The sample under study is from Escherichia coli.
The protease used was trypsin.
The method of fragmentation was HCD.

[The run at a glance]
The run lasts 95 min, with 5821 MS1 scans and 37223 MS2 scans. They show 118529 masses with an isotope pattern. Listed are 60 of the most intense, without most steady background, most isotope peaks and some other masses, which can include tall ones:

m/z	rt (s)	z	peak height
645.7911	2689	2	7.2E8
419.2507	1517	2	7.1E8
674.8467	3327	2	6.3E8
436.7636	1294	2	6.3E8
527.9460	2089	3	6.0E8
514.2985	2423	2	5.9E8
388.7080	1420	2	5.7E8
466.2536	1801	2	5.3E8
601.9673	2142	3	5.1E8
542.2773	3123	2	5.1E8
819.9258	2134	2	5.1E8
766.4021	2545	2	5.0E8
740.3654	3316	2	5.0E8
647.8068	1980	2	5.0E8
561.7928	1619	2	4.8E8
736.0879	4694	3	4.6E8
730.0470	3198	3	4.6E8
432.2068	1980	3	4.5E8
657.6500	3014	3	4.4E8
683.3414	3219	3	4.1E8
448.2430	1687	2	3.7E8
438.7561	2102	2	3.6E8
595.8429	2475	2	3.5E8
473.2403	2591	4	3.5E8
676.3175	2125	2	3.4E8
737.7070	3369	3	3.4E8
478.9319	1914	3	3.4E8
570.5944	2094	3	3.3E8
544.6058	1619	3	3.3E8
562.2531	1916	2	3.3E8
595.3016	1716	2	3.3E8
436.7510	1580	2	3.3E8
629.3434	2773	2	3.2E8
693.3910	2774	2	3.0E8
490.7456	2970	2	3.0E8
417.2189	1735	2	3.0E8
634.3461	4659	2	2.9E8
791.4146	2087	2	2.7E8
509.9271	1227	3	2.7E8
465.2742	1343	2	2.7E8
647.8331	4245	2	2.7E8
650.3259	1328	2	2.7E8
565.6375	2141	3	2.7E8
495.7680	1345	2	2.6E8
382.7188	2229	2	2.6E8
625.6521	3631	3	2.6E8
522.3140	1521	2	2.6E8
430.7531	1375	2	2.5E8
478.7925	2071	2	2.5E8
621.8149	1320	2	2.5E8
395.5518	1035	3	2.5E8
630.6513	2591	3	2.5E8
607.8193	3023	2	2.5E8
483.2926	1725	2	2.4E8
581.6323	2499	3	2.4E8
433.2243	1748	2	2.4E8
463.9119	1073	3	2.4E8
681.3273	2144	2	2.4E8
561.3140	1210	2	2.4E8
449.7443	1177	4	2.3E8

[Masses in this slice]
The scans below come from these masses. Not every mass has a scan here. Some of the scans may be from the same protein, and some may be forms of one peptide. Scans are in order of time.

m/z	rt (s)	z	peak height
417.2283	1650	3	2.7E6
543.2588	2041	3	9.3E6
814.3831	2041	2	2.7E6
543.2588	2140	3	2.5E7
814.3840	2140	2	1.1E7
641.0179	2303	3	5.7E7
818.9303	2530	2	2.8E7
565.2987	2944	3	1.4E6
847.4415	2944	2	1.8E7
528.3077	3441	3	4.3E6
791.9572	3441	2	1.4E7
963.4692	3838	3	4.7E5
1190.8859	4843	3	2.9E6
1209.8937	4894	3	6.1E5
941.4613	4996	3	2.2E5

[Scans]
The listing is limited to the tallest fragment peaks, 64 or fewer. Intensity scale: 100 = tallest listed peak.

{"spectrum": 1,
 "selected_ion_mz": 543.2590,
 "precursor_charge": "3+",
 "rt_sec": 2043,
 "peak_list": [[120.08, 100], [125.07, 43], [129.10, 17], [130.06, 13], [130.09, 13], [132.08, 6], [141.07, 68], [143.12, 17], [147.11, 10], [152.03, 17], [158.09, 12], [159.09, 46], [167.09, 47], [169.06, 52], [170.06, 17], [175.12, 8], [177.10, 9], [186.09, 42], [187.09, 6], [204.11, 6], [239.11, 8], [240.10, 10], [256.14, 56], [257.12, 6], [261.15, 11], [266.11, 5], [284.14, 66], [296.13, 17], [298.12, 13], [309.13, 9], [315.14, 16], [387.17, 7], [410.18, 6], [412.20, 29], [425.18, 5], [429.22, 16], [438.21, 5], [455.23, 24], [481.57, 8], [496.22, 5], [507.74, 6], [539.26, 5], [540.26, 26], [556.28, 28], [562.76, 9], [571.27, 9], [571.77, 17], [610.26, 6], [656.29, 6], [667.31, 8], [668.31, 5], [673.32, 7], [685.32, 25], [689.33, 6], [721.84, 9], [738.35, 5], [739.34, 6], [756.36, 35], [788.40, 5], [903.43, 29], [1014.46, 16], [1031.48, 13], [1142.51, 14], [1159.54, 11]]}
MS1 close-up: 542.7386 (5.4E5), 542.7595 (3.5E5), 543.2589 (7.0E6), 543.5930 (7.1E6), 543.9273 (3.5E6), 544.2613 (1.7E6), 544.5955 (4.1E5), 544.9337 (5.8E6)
Identified fragments:
  120.08 immonium F
  284.14 internal PW
  256.14 internal PW-CO
  169.06 b2-NH3
  159.09 immonium W
  186.09 b2
  756.36 y6
  903.43 y7
  412.20 internal PWQ
  556.28 y4
  540.26 internal PWQQ
  685.32 y5
  455.23 y3
  296.13 internal TH[Carbamidomethyl]
  129.10 y1-H2O
  571.77 y9-NH3++
  315.14 internal WQ
  1014.46 y8-NH3
  1142.51 y9-NH3
  130.09 y1-NH3
  1031.48 y8
  158.09 a2
  261.15 y2
  1159.54 y9
  147.11 y1
  309.13 internal H[Carbamidomethyl]N
  721.84 y11++
  571.27 y9-H2O++
  667.31 y5-H2O
  481.57 y11+++
  673.32 y10++
  739.34 y6-NH3
  507.74 y8-NH3++
  257.12 internal QQ
  410.18 internal TH[Carbamidomethyl]N
  738.35 y6-H2O
  438.21 y3-NH3
  266.11 b3-NH3
  539.26 y4-NH3
  496.22 internal AETH[Carbamidomethyl]
  425.18 internal ETH[Carbamidomethyl]
Suggested sequence: ANPWQQFAETH[Carbamidomethyl]NK - 90%

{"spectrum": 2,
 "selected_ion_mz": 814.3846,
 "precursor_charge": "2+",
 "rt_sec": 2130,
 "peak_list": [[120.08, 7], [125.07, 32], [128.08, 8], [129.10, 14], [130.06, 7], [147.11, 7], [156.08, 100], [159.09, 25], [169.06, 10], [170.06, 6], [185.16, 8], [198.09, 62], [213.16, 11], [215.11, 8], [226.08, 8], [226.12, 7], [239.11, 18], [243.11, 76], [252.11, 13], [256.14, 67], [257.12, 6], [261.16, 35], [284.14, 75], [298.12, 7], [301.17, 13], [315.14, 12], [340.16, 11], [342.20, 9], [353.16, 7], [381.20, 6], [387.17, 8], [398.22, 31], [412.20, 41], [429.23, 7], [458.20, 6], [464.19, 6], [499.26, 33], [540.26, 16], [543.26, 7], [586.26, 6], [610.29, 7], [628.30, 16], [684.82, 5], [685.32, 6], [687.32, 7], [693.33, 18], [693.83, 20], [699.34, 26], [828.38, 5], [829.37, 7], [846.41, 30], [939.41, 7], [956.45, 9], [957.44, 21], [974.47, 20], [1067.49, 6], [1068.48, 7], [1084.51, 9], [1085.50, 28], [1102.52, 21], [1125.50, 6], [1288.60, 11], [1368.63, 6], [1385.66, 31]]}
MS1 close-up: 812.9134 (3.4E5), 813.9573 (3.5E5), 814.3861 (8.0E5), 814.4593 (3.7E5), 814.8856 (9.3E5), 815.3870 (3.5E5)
Identified fragments:
  243.11 b2
  284.14 internal PW
  256.14 internal PW-CO
  412.20 internal PWQ
  261.16 y2
  499.26 y4
  1385.66 y11
  398.22 y3
  846.41 y7
  1085.50 y9-NH3
  699.34 y6
  159.09 immonium W
  1102.52 y9
  957.44 y8-NH3
  693.83 y11++ iso1
  974.47 y8
  693.33 y11++
  239.11 internal TH
  628.30 y5
  540.26 internal PWQQ
  129.10 y1-H2O
  252.11 internal HN
  315.14 internal WQ
  1288.60 y10
  340.16 b3
  1084.51 y9-H2O
  956.45 y8-H2O
  215.11 a2
  226.08 b2-NH3
  687.32 internal PWQQF
  147.11 y1
  610.29 y5-H2O
  120.08 immonium F
  353.16 internal THN
  1368.63 y11-NH3
  257.12 internal QQ
  685.32 y11-NH3++ iso1
  684.82 y11-NH3++
Suggested sequence: [Carbamidomethyl]-ANPWQQFAETHNK - 70% / another sequence or form - 30%

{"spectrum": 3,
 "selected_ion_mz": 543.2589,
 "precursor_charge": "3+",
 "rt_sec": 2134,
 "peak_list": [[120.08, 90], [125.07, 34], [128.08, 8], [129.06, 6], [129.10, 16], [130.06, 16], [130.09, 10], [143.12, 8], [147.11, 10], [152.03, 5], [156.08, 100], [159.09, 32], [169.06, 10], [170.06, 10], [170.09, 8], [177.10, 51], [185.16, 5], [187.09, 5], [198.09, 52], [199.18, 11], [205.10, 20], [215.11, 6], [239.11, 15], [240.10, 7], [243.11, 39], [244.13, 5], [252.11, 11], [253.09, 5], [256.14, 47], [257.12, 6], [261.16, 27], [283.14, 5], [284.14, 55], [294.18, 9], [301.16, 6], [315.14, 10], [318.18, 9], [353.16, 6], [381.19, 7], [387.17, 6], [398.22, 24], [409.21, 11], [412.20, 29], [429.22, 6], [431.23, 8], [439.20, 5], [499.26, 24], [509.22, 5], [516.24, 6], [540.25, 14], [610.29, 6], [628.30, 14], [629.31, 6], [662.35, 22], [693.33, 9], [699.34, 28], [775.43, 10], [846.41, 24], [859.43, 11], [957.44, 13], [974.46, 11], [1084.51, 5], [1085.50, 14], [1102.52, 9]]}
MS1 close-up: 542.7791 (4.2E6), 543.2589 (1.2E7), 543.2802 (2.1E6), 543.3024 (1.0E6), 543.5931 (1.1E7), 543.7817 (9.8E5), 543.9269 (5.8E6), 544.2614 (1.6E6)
Identified fragments:
  120.08 immonium F
  243.11 b2
  159.09 immonium W
  412.20 internal PWQ
  699.34 y6
  261.16 y2
  499.26 y4
  398.22 y3
  846.41 y7
  129.10 y1-H2O
  540.25 internal PWQQ
  1085.50 y9-NH3
  628.30 y5
  957.44 y8-NH3
  974.46 y8
  147.11 y1
  130.09 y1-NH3
  1102.52 y9
  693.33 y11++
  381.19 y3-NH3
  129.06 b1
  610.29 y5-H2O
  353.16 internal THN
  215.11 a2
  509.22 b4-NH3
  244.13 y2-NH3
  439.20 internal AETH
  1084.51 y9-H2O
Suggested sequence: [Carbamidomethyl]-ANPWQQFAETHNK - 85% / another sequence or form - 15%

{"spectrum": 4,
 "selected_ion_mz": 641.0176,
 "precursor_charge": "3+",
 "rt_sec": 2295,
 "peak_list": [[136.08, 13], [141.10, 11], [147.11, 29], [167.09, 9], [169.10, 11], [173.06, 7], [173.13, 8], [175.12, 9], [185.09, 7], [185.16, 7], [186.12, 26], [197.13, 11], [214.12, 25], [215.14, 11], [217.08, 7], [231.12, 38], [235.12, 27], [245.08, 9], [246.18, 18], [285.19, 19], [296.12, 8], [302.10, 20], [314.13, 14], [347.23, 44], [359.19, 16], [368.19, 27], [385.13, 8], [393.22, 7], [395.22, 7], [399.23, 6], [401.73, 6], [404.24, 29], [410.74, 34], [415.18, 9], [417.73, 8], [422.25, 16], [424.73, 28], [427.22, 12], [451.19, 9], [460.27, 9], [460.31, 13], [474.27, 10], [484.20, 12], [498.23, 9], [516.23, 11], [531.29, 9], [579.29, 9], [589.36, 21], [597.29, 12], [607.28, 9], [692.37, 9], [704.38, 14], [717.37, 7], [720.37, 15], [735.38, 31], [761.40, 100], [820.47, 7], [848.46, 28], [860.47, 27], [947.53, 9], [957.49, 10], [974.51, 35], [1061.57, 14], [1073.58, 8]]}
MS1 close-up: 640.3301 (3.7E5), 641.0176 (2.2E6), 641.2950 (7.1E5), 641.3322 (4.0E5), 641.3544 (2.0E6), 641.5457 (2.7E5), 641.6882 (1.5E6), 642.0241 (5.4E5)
Identified fragments:
  761.40 y7
  347.23 y3
  974.51 y9
  735.38 b6
  147.11 y1
  404.24 b3-H2O
  424.73 b7++
  848.46 b7
  860.47 y8
  235.12 internal HP
  368.19 b6++
  186.12 internal VN-CO
  214.12 internal VN
  589.36 y5
  302.10 internal GDE
  285.19 b2
  246.18 y2
  422.25 b3
  359.19 b6-H2O++
  314.13 internal PSE
  704.38 y6
  1061.57 b9
  460.31 y4
  427.22 internal PSEI
  215.14 internal IT
  197.13 internal IT-H2O
  957.49 y9-NH3
  474.27 b8++
  947.53 b8
  531.29 b9++
  245.08 internal DE
  451.19 internal HPSE
  415.18 internal GDEI
  296.12 internal PSE-H2O
  1073.58 y10
  173.06 internal GD
  820.47 a7
  185.09 internal PS
  217.08 internal SE
  717.37 b6-H2O
Suggested sequence: [Carbamidomethyl]-VKHPSEIVNVGDEITVK - 55% / VK[Carbamidomethyl]HPSEIVNVGDEITVK - 10% / VKH[Carbamidomethyl]PSEIVNVGDEITVK - 5% / another sequence or form - 30%
Positional isomers that this scan does not fully resolve.

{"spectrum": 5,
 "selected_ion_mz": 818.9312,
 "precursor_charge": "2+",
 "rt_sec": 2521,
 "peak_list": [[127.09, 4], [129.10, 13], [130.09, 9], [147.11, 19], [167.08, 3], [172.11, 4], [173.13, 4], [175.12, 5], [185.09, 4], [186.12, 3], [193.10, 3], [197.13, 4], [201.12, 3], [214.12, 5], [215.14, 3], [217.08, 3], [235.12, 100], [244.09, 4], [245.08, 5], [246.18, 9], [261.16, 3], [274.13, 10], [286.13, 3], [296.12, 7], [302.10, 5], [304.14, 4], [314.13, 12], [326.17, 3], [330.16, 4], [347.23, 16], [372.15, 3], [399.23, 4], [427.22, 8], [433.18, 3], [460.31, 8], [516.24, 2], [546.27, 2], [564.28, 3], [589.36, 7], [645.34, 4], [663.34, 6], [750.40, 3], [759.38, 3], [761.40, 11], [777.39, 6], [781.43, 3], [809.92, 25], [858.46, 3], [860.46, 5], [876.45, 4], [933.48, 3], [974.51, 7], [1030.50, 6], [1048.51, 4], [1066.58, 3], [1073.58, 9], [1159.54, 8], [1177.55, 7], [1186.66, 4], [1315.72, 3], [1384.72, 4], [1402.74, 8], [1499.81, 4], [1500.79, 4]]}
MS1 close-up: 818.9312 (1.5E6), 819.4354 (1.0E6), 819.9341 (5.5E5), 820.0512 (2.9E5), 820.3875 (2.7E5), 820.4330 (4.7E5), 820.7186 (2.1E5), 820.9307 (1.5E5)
Identified fragments:
  235.12 b2
  809.92 prec-H2O++
  147.11 y1
  347.23 y3
  129.10 y1-H2O
  314.13 internal PSE
  761.40 y7
  130.09 y1-NH3
  246.18 y2
  1073.58 y10
  1159.54 b11-H2O
  1402.74 y13
  427.22 internal PSEI
  460.31 y4
  974.51 y9
  1177.55 b11
  296.12 internal PSE-H2O
  589.36 y5
  777.39 b7
  1030.50 b10-H2O
  663.34 b6
  214.12 internal VN
  302.10 internal GDE
  245.08 internal DE
  185.09 internal PS
  330.16 internal SEI
  1384.72 y13-H2O
  1499.81 y14
  197.13 internal IT-H2O
  1186.66 y11
  173.13 internal TV-CO
  645.34 b6-H2O
  876.45 b8
  304.14 b3-H2O
  1048.51 b10
  750.40 y14++
  1315.72 y12
  759.38 b7-H2O
  858.46 b8-H2O
  215.14 internal IT
  564.28 b5
  186.12 internal VN-CO
  167.08 internal PS-H2O
  217.08 internal SE
  433.18 b4-H2O
  201.12 internal TV
  933.48 b9
  546.27 b5-H2O
  516.24 b10-NH3++
Suggested sequence: HPSEIVNVGDEITVK - 99%

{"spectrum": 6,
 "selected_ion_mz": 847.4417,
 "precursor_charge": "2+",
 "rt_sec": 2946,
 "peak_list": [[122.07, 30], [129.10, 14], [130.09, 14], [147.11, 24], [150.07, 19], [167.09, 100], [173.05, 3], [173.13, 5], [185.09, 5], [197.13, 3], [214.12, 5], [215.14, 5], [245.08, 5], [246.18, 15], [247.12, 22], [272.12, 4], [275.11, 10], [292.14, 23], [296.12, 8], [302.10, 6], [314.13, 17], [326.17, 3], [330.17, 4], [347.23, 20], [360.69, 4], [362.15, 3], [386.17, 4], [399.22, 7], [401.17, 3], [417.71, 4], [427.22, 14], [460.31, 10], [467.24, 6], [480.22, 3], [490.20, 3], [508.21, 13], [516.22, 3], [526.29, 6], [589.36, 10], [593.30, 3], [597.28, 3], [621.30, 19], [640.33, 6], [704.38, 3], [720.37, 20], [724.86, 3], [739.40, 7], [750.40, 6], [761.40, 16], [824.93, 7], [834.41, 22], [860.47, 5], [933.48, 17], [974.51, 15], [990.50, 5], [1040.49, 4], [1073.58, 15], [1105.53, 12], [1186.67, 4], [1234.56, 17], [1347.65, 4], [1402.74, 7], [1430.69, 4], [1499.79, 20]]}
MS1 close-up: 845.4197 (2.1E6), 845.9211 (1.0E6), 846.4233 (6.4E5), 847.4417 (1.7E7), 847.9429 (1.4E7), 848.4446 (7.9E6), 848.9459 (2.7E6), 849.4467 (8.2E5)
Compared with scan 5, the neutral mass is about 57.02 Da heavier. The peaks in common include scan 5's y5, y7, y9, y10, y11, y13, y14 and y14++. Shifted by that mass: that scan's b2 to 292.14, b5 to 621.30, b6 to 720.37, b7 to 834.41, b8 to 933.48.
Identified fragments:
  167.09 a1
  147.11 y1
  292.14 b2
  834.41 b7
  347.23 y3
  720.37 b6
  1499.79 y14
  621.30 b5
  314.13 internal PSE
  933.48 b8
  1234.56 b11
  761.40 y7
  246.18 y2
  1073.58 y10
  974.51 y9
  130.09 y1-NH3
  427.22 internal PSEI
  129.10 y1-H2O
  508.21 b4
  1105.53 b10
  460.31 y4
  589.36 y5
  296.12 internal PSE-H2O
  1402.74 y13
  467.24 b8++
  640.33 internal PSEIVN
  526.29 internal PSEIV
  302.10 internal GDE
  750.40 y14++
  860.47 y8
  990.50 b9
  185.09 internal PS
  214.12 internal VN
  245.08 internal DE
  215.14 internal IT
  417.71 b7++
  1347.65 b12
  1186.67 y11
  386.17 internal NVGD
  1430.69 b13-H2O
  272.12 internal VGD
  330.17 internal SEI
  401.17 internal VGDE
  724.86 b13++
  173.05 internal GD
  704.38 y6
  490.20 b4-H2O
  593.30 a5
  480.22 a4
  197.13 internal IT-H2O
Suggested sequence: H[Carbamidomethyl]PSEIVNVGDEITVK - 80% / [Carbamidomethyl]-HPSEIVNVGDEITVK - 10%
Positional isomers that this scan does not fully resolve.

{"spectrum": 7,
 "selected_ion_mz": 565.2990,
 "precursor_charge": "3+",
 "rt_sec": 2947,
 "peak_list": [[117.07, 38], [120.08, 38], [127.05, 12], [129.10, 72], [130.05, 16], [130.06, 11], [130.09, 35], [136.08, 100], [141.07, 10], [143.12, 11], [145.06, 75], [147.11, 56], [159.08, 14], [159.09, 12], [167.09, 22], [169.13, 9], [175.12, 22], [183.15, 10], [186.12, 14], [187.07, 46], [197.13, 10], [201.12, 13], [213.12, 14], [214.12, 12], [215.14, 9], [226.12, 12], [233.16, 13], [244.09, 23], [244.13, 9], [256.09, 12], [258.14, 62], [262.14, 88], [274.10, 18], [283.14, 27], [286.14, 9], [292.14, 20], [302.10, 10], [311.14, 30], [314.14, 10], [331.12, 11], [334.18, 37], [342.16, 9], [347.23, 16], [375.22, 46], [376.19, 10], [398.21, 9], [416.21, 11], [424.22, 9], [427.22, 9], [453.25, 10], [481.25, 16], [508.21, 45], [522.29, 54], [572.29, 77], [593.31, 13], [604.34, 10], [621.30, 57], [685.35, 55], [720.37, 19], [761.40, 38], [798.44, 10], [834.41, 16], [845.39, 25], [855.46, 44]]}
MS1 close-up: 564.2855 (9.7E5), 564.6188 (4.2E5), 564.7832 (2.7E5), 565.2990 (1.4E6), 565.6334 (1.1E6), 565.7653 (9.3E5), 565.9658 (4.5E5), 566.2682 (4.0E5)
Identified fragments:
  129.10 y1-H2O
  621.30 b5
  147.11 y1
  508.21 b4
  761.40 y7
  130.09 y1-NH3
  167.09 a1
  292.14 b2
  720.37 b6
  834.41 b7
  347.23 y3
  593.31 a5
Suggested sequence: H[Carbamidomethyl]PSEIVNVGDEITVK - 45% / [Carbamidomethyl]-HPSEIVNVGDEITVK - 25% / another sequence or form - 30%
Positional isomers that this scan does not fully resolve.

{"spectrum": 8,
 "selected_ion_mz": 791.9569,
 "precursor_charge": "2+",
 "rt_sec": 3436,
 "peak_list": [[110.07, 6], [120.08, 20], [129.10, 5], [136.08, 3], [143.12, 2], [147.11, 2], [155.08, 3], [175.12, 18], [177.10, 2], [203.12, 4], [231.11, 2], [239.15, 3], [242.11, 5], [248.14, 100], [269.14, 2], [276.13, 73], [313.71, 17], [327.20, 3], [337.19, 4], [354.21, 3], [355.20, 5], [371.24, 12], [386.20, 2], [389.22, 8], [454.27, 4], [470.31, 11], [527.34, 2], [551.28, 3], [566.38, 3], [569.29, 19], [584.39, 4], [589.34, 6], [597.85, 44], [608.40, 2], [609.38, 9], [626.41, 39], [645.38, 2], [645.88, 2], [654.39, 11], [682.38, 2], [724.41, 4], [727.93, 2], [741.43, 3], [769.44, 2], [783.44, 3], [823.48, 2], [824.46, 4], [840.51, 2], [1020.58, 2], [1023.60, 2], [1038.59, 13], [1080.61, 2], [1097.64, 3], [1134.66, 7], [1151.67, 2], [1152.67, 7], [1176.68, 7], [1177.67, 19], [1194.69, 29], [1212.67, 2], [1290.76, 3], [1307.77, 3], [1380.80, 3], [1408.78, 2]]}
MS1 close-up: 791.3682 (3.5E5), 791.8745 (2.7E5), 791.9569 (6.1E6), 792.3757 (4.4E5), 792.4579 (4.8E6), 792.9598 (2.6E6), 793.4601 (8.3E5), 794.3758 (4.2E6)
Identified fragments:
  248.14 a2
  276.13 b2
  597.85 y11++
  626.41 y5
  1194.69 y11
  120.08 immonium F
  569.29 internal PGSLVD
  1177.67 y11-NH3
  175.12 y1
  371.24 y3
  654.39 y12++
  609.38 y5-NH3
  389.22 b3
  1176.68 y11-H2O
  589.34 y11-NH3++
  355.20 internal LPGS
  242.11 internal PGS
  724.41 y6-NH3
  824.46 b8-H2O
  454.27 internal PGSLV
  783.44 prec-NH3++
  1307.77 y12
  1097.64 y10
  1380.80 a13
  1290.76 y12-NH3
  741.43 y6
  354.21 y3-NH3
  155.08 internal PG
  1080.61 y10-NH3
  1212.67 b11
  727.93 y13++
  1023.60 y9-NH3
  823.48 y7-NH3
  645.88 y12-NH3++
  527.34 y4
  840.51 y7
  645.38 y12-H2O++
  1408.78 b13
Suggested sequence: [Carbamidomethyl]-AFLPGSLVDVRPVR - 85% / another sequence or form - 15%

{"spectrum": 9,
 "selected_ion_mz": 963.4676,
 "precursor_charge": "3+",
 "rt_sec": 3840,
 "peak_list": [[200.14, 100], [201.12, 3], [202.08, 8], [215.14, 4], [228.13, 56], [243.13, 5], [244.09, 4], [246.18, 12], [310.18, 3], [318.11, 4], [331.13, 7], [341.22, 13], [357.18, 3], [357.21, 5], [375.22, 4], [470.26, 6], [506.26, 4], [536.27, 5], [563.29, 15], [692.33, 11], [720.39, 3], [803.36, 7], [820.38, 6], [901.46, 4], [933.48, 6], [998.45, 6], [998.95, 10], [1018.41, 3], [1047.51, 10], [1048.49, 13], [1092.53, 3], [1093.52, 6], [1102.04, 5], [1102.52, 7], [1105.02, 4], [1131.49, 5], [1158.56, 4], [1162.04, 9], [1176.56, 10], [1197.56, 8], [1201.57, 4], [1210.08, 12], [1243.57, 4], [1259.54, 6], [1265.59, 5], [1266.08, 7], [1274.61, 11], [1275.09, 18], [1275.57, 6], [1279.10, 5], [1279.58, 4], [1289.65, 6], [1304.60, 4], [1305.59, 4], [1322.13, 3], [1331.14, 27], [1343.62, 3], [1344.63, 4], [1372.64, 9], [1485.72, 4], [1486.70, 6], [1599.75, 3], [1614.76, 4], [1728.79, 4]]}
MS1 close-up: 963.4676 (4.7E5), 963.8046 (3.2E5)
Identified fragments:
  200.14 a2
  228.13 b2
  1331.14 y23++
  563.29 y5
  341.22 b3
  1210.08 y21++
  246.18 y2
  1274.61 y22++
  692.33 y6
  1047.51 y9
  1176.56 y10
  202.08 internal NS
  1266.08 y22-NH3++
  803.36 y7-NH3
  331.13 internal SEN
  820.38 y7
  1289.65 y11
  470.26 b4
  933.48 y8
  1093.52 y19-NH3++
  1265.59 y22-H2O++
  357.21 y3-H2O
  1102.04 y19++
  243.13 internal IE
  506.26 y4
  375.22 y3
  318.11 internal EGM
  1201.57 y21-NH3++
  215.14 internal IE-CO
  244.09 internal EN
  901.46 y15++
  1158.56 y10-H2O
  357.18 internal DQL
  1599.75 b14
Suggested sequence: [Carbamidomethyl]-AVIESENSAERDQLLENLQEGMEVK - 70% / another sequence or form - 30%

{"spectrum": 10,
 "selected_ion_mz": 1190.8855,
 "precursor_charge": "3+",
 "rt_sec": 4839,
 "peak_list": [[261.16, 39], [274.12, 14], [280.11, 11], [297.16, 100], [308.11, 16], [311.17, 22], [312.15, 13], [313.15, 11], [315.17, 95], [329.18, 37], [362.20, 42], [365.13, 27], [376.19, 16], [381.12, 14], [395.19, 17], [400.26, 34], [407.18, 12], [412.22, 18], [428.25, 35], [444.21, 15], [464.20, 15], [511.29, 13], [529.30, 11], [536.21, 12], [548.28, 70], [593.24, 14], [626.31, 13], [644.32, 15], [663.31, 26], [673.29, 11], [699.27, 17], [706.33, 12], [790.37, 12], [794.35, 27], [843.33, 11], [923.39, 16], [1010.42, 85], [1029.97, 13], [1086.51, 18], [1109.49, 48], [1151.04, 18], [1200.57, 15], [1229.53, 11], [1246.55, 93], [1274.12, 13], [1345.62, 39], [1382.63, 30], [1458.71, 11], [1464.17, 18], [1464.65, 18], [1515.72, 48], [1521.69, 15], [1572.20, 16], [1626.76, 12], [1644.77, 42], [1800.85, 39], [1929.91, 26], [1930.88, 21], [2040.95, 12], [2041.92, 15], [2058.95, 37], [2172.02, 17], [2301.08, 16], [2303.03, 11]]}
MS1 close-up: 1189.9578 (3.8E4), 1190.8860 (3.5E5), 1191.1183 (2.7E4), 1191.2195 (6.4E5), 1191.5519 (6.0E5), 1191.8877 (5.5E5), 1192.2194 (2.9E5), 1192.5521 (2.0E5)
Identified fragments:
  297.16 b3-H2O
  315.17 b3
  1246.55 y10
  1010.42 y8
  548.28 y4
  1109.49 y9
  1515.72 y13
  1644.77 y14
  362.20 y3
  1345.62 y11
  1800.85 y16
  261.16 y2
  2058.95 y18
  329.18 internal TNL
  428.25 b4
  400.26 a4
  1382.63 y24++
  365.13 internal GC[Carbamidomethyl]F
  794.35 y6
  663.31 y5
  1929.91 y17
  311.17 internal TNL-H2O
  1086.51 y19++
  1151.04 y20++
  1464.17 y25++
  2172.02 y19
  376.19 internal FVE
  2301.08 y20
  923.39 y7
  308.11 internal C[Carbamidomethyl]F
  1572.20 y27++
  644.32 b6
  1200.57 y21++
  2041.92 y18-NH3
  444.21 internal NLTD
  464.20 internal GC[Carbamidomethyl]FV
  381.12 internal YGC[Carbamidomethyl]
  511.29 b5-H2O
  1274.12 y22++
  1029.97 y18++
  626.31 b6-H2O
  790.37 b7-NH3
  1626.76 y14-H2O
  2040.95 y18-H2O
  407.18 internal C[Carbamidomethyl]FV
  529.30 b5
  280.11 internal C[Carbamidomethyl]F-CO
  1458.71 y12
  1229.53 y10-NH3
Suggested sequence: VTNLTDYGC[Carbamidomethyl]FVEIEEGVEGLVHVSEMDWTNK - 99%

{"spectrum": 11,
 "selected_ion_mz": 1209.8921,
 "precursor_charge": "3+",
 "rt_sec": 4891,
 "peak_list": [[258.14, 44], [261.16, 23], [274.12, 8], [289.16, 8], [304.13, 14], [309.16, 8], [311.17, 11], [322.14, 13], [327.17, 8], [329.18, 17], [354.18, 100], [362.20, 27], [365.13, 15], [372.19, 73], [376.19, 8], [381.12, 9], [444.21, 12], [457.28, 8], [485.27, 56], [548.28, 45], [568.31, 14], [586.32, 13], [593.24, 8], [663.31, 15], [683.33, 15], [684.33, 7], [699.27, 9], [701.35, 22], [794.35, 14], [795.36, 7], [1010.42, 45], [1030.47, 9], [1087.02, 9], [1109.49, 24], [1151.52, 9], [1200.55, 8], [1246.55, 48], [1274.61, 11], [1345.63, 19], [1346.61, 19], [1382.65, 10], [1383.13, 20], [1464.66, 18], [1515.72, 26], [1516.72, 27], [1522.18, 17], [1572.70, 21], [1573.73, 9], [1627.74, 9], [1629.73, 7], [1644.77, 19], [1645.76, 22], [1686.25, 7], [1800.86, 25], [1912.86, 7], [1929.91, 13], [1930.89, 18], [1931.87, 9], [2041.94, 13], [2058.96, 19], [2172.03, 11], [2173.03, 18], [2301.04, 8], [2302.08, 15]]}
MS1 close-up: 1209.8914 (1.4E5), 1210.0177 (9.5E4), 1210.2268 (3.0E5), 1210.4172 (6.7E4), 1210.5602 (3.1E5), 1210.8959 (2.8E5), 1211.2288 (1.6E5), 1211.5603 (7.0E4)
Against scan 10, this peptide measures about 57.02 Da heavier. Recurring here: scan 10's y10, y11, y13, y14, y16, y17, y18 and y19. Shifted by that mass: scan 10's b3 to 372.19, b4 to 485.27, b5 to 586.32, b6 to 701.35.
Identified fragments:
  354.18 b3-H2O
  372.19 b3
  485.27 b4
  1246.55 y10
  1010.42 y8
  548.28 y4
  258.14 b2
  1516.72 y13 iso1
  362.20 y3
  1515.72 y13
  1800.86 y16
  1109.49 y9
  261.16 y2
  1645.76 y14 iso1
  701.35 b6
  2058.96 y18
  1644.77 y14
  1345.63 y11
  2173.03 y19 iso1
  1930.89 y17 iso1
  329.18 internal TNL
  663.31 y5
  365.13 internal GC[Carbamidomethyl]F
  683.33 b6-H2O
  794.35 y6
  568.31 b5-H2O
  586.32 b5
  1929.91 y17
  444.21 internal NLTD
  2172.03 y19
  311.17 internal TNL-H2O
  381.12 internal YGC[Carbamidomethyl]
  1627.74 y14-NH3
  376.19 internal FVE
  457.28 a4
  684.33 b6-NH3
  1912.86 y17-NH3
Suggested sequence: [Carbamidomethyl]-VTNLTDYGC[Carbamidomethyl]FVEIEEGVEGLVHVSEMDWTNK - 75% / another sequence or form - 25%

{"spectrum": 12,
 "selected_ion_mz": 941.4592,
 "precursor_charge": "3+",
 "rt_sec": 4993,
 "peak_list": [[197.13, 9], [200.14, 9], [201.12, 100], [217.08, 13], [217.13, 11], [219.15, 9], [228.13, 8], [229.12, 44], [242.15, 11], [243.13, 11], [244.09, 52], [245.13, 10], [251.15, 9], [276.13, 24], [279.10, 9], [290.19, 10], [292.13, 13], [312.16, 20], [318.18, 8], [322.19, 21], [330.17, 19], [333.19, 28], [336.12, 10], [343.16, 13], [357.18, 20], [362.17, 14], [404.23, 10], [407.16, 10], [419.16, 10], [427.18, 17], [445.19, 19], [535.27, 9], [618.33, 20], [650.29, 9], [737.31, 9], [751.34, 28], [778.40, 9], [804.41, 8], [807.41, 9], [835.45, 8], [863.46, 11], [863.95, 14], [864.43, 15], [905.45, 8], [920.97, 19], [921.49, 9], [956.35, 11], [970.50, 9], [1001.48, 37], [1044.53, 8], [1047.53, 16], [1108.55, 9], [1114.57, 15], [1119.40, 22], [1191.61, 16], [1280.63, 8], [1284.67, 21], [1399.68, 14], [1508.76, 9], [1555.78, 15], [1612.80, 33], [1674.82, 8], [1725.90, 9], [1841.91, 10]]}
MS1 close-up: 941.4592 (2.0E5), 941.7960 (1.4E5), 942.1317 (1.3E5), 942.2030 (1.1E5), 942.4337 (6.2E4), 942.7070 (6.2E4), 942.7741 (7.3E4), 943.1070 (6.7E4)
Identified fragments:
  201.12 a2
  229.12 b2
  1001.48 y8
  1612.80 y15
  333.19 y2
  751.34 y6
  276.13 internal GAF
  1284.67 y11
  312.16 b3-H2O
  445.19 b4
  920.97 y17++
  330.17 b3
  427.18 b4-H2O
  1114.57 y9
  864.43 y7
  1555.78 y14
  1399.68 y12
  863.95 y16++ iso1
  362.17 internal FVD
  217.08 internal TD
  292.13 internal YGA
  343.16 internal DLGG
  863.46 y16++
  404.23 y3
  336.12 internal DYG
  407.16 internal DYGA
  279.10 internal DY
  1725.90 y16
  778.40 y14++
  650.29 y5
  970.50 y18++
  251.15 internal LH
  535.27 y4
  228.13 internal LGG
  318.18 internal AFV
Suggested sequence: N[Deamidated]LTDYGAFVDLGGVDGLLHITDMAWK - 98%

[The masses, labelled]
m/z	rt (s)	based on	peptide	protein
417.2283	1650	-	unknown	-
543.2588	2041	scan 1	ANPWQQFAETH[Carbamidomethyl]NK	rpsA
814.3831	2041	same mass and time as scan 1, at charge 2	ANPWQQFAETH[Carbamidomethyl]NK	rpsA
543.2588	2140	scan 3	[Carbamidomethyl]-ANPWQQFAETHNK	rpsA
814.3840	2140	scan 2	[Carbamidomethyl]-ANPWQQFAETHNK (uncertain)	rpsA, if the peptide is right
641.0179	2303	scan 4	[Carbamidomethyl]-VKHPSEIVNVGDEITVK (uncertain)	rpsA, if the peptide is right
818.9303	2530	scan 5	HPSEIVNVGDEITVK	rpsA
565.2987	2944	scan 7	H[Carbamidomethyl]PSEIVNVGDEITVK (only a guess)	rpsA, if the peptide is right
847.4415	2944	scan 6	H[Carbamidomethyl]PSEIVNVGDEITVK (site uncertain)	rpsA
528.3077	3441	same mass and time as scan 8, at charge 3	[Carbamidomethyl]-AFLPGSLVDVRPVR	rpsA
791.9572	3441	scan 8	[Carbamidomethyl]-AFLPGSLVDVRPVR	rpsA
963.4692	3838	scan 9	[Carbamidomethyl]-AVIESENSAERDQLLENLQEGMEVK (uncertain)	rpsA, if the peptide is right
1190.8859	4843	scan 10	VTNLTDYGC[Carbamidomethyl]FVEIEEGVEGLVHVSEMDWTNK	rpsA
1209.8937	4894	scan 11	[Carbamidomethyl]-VTNLTDYGC[Carbamidomethyl]FVEIEEGVEGLVHVSEMDWTNK (uncertain)	rpsA, if the peptide is right
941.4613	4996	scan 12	N[Deamidated]LTDYGAFVDLGGVDGLLHITDMAWK	rpsA

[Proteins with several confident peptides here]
- Scans 1, 3, 5, 6, 8, 10 and 12: 5 peptides of Small ribosomal subunit protein bS1 (rpsA, P0AG69). These scans cover residues 129-142, 201-226, 230-244, 284-314 and 351-363 of its 557 residues. Scans 2, 4, 7, 9 and 11 may belong here too.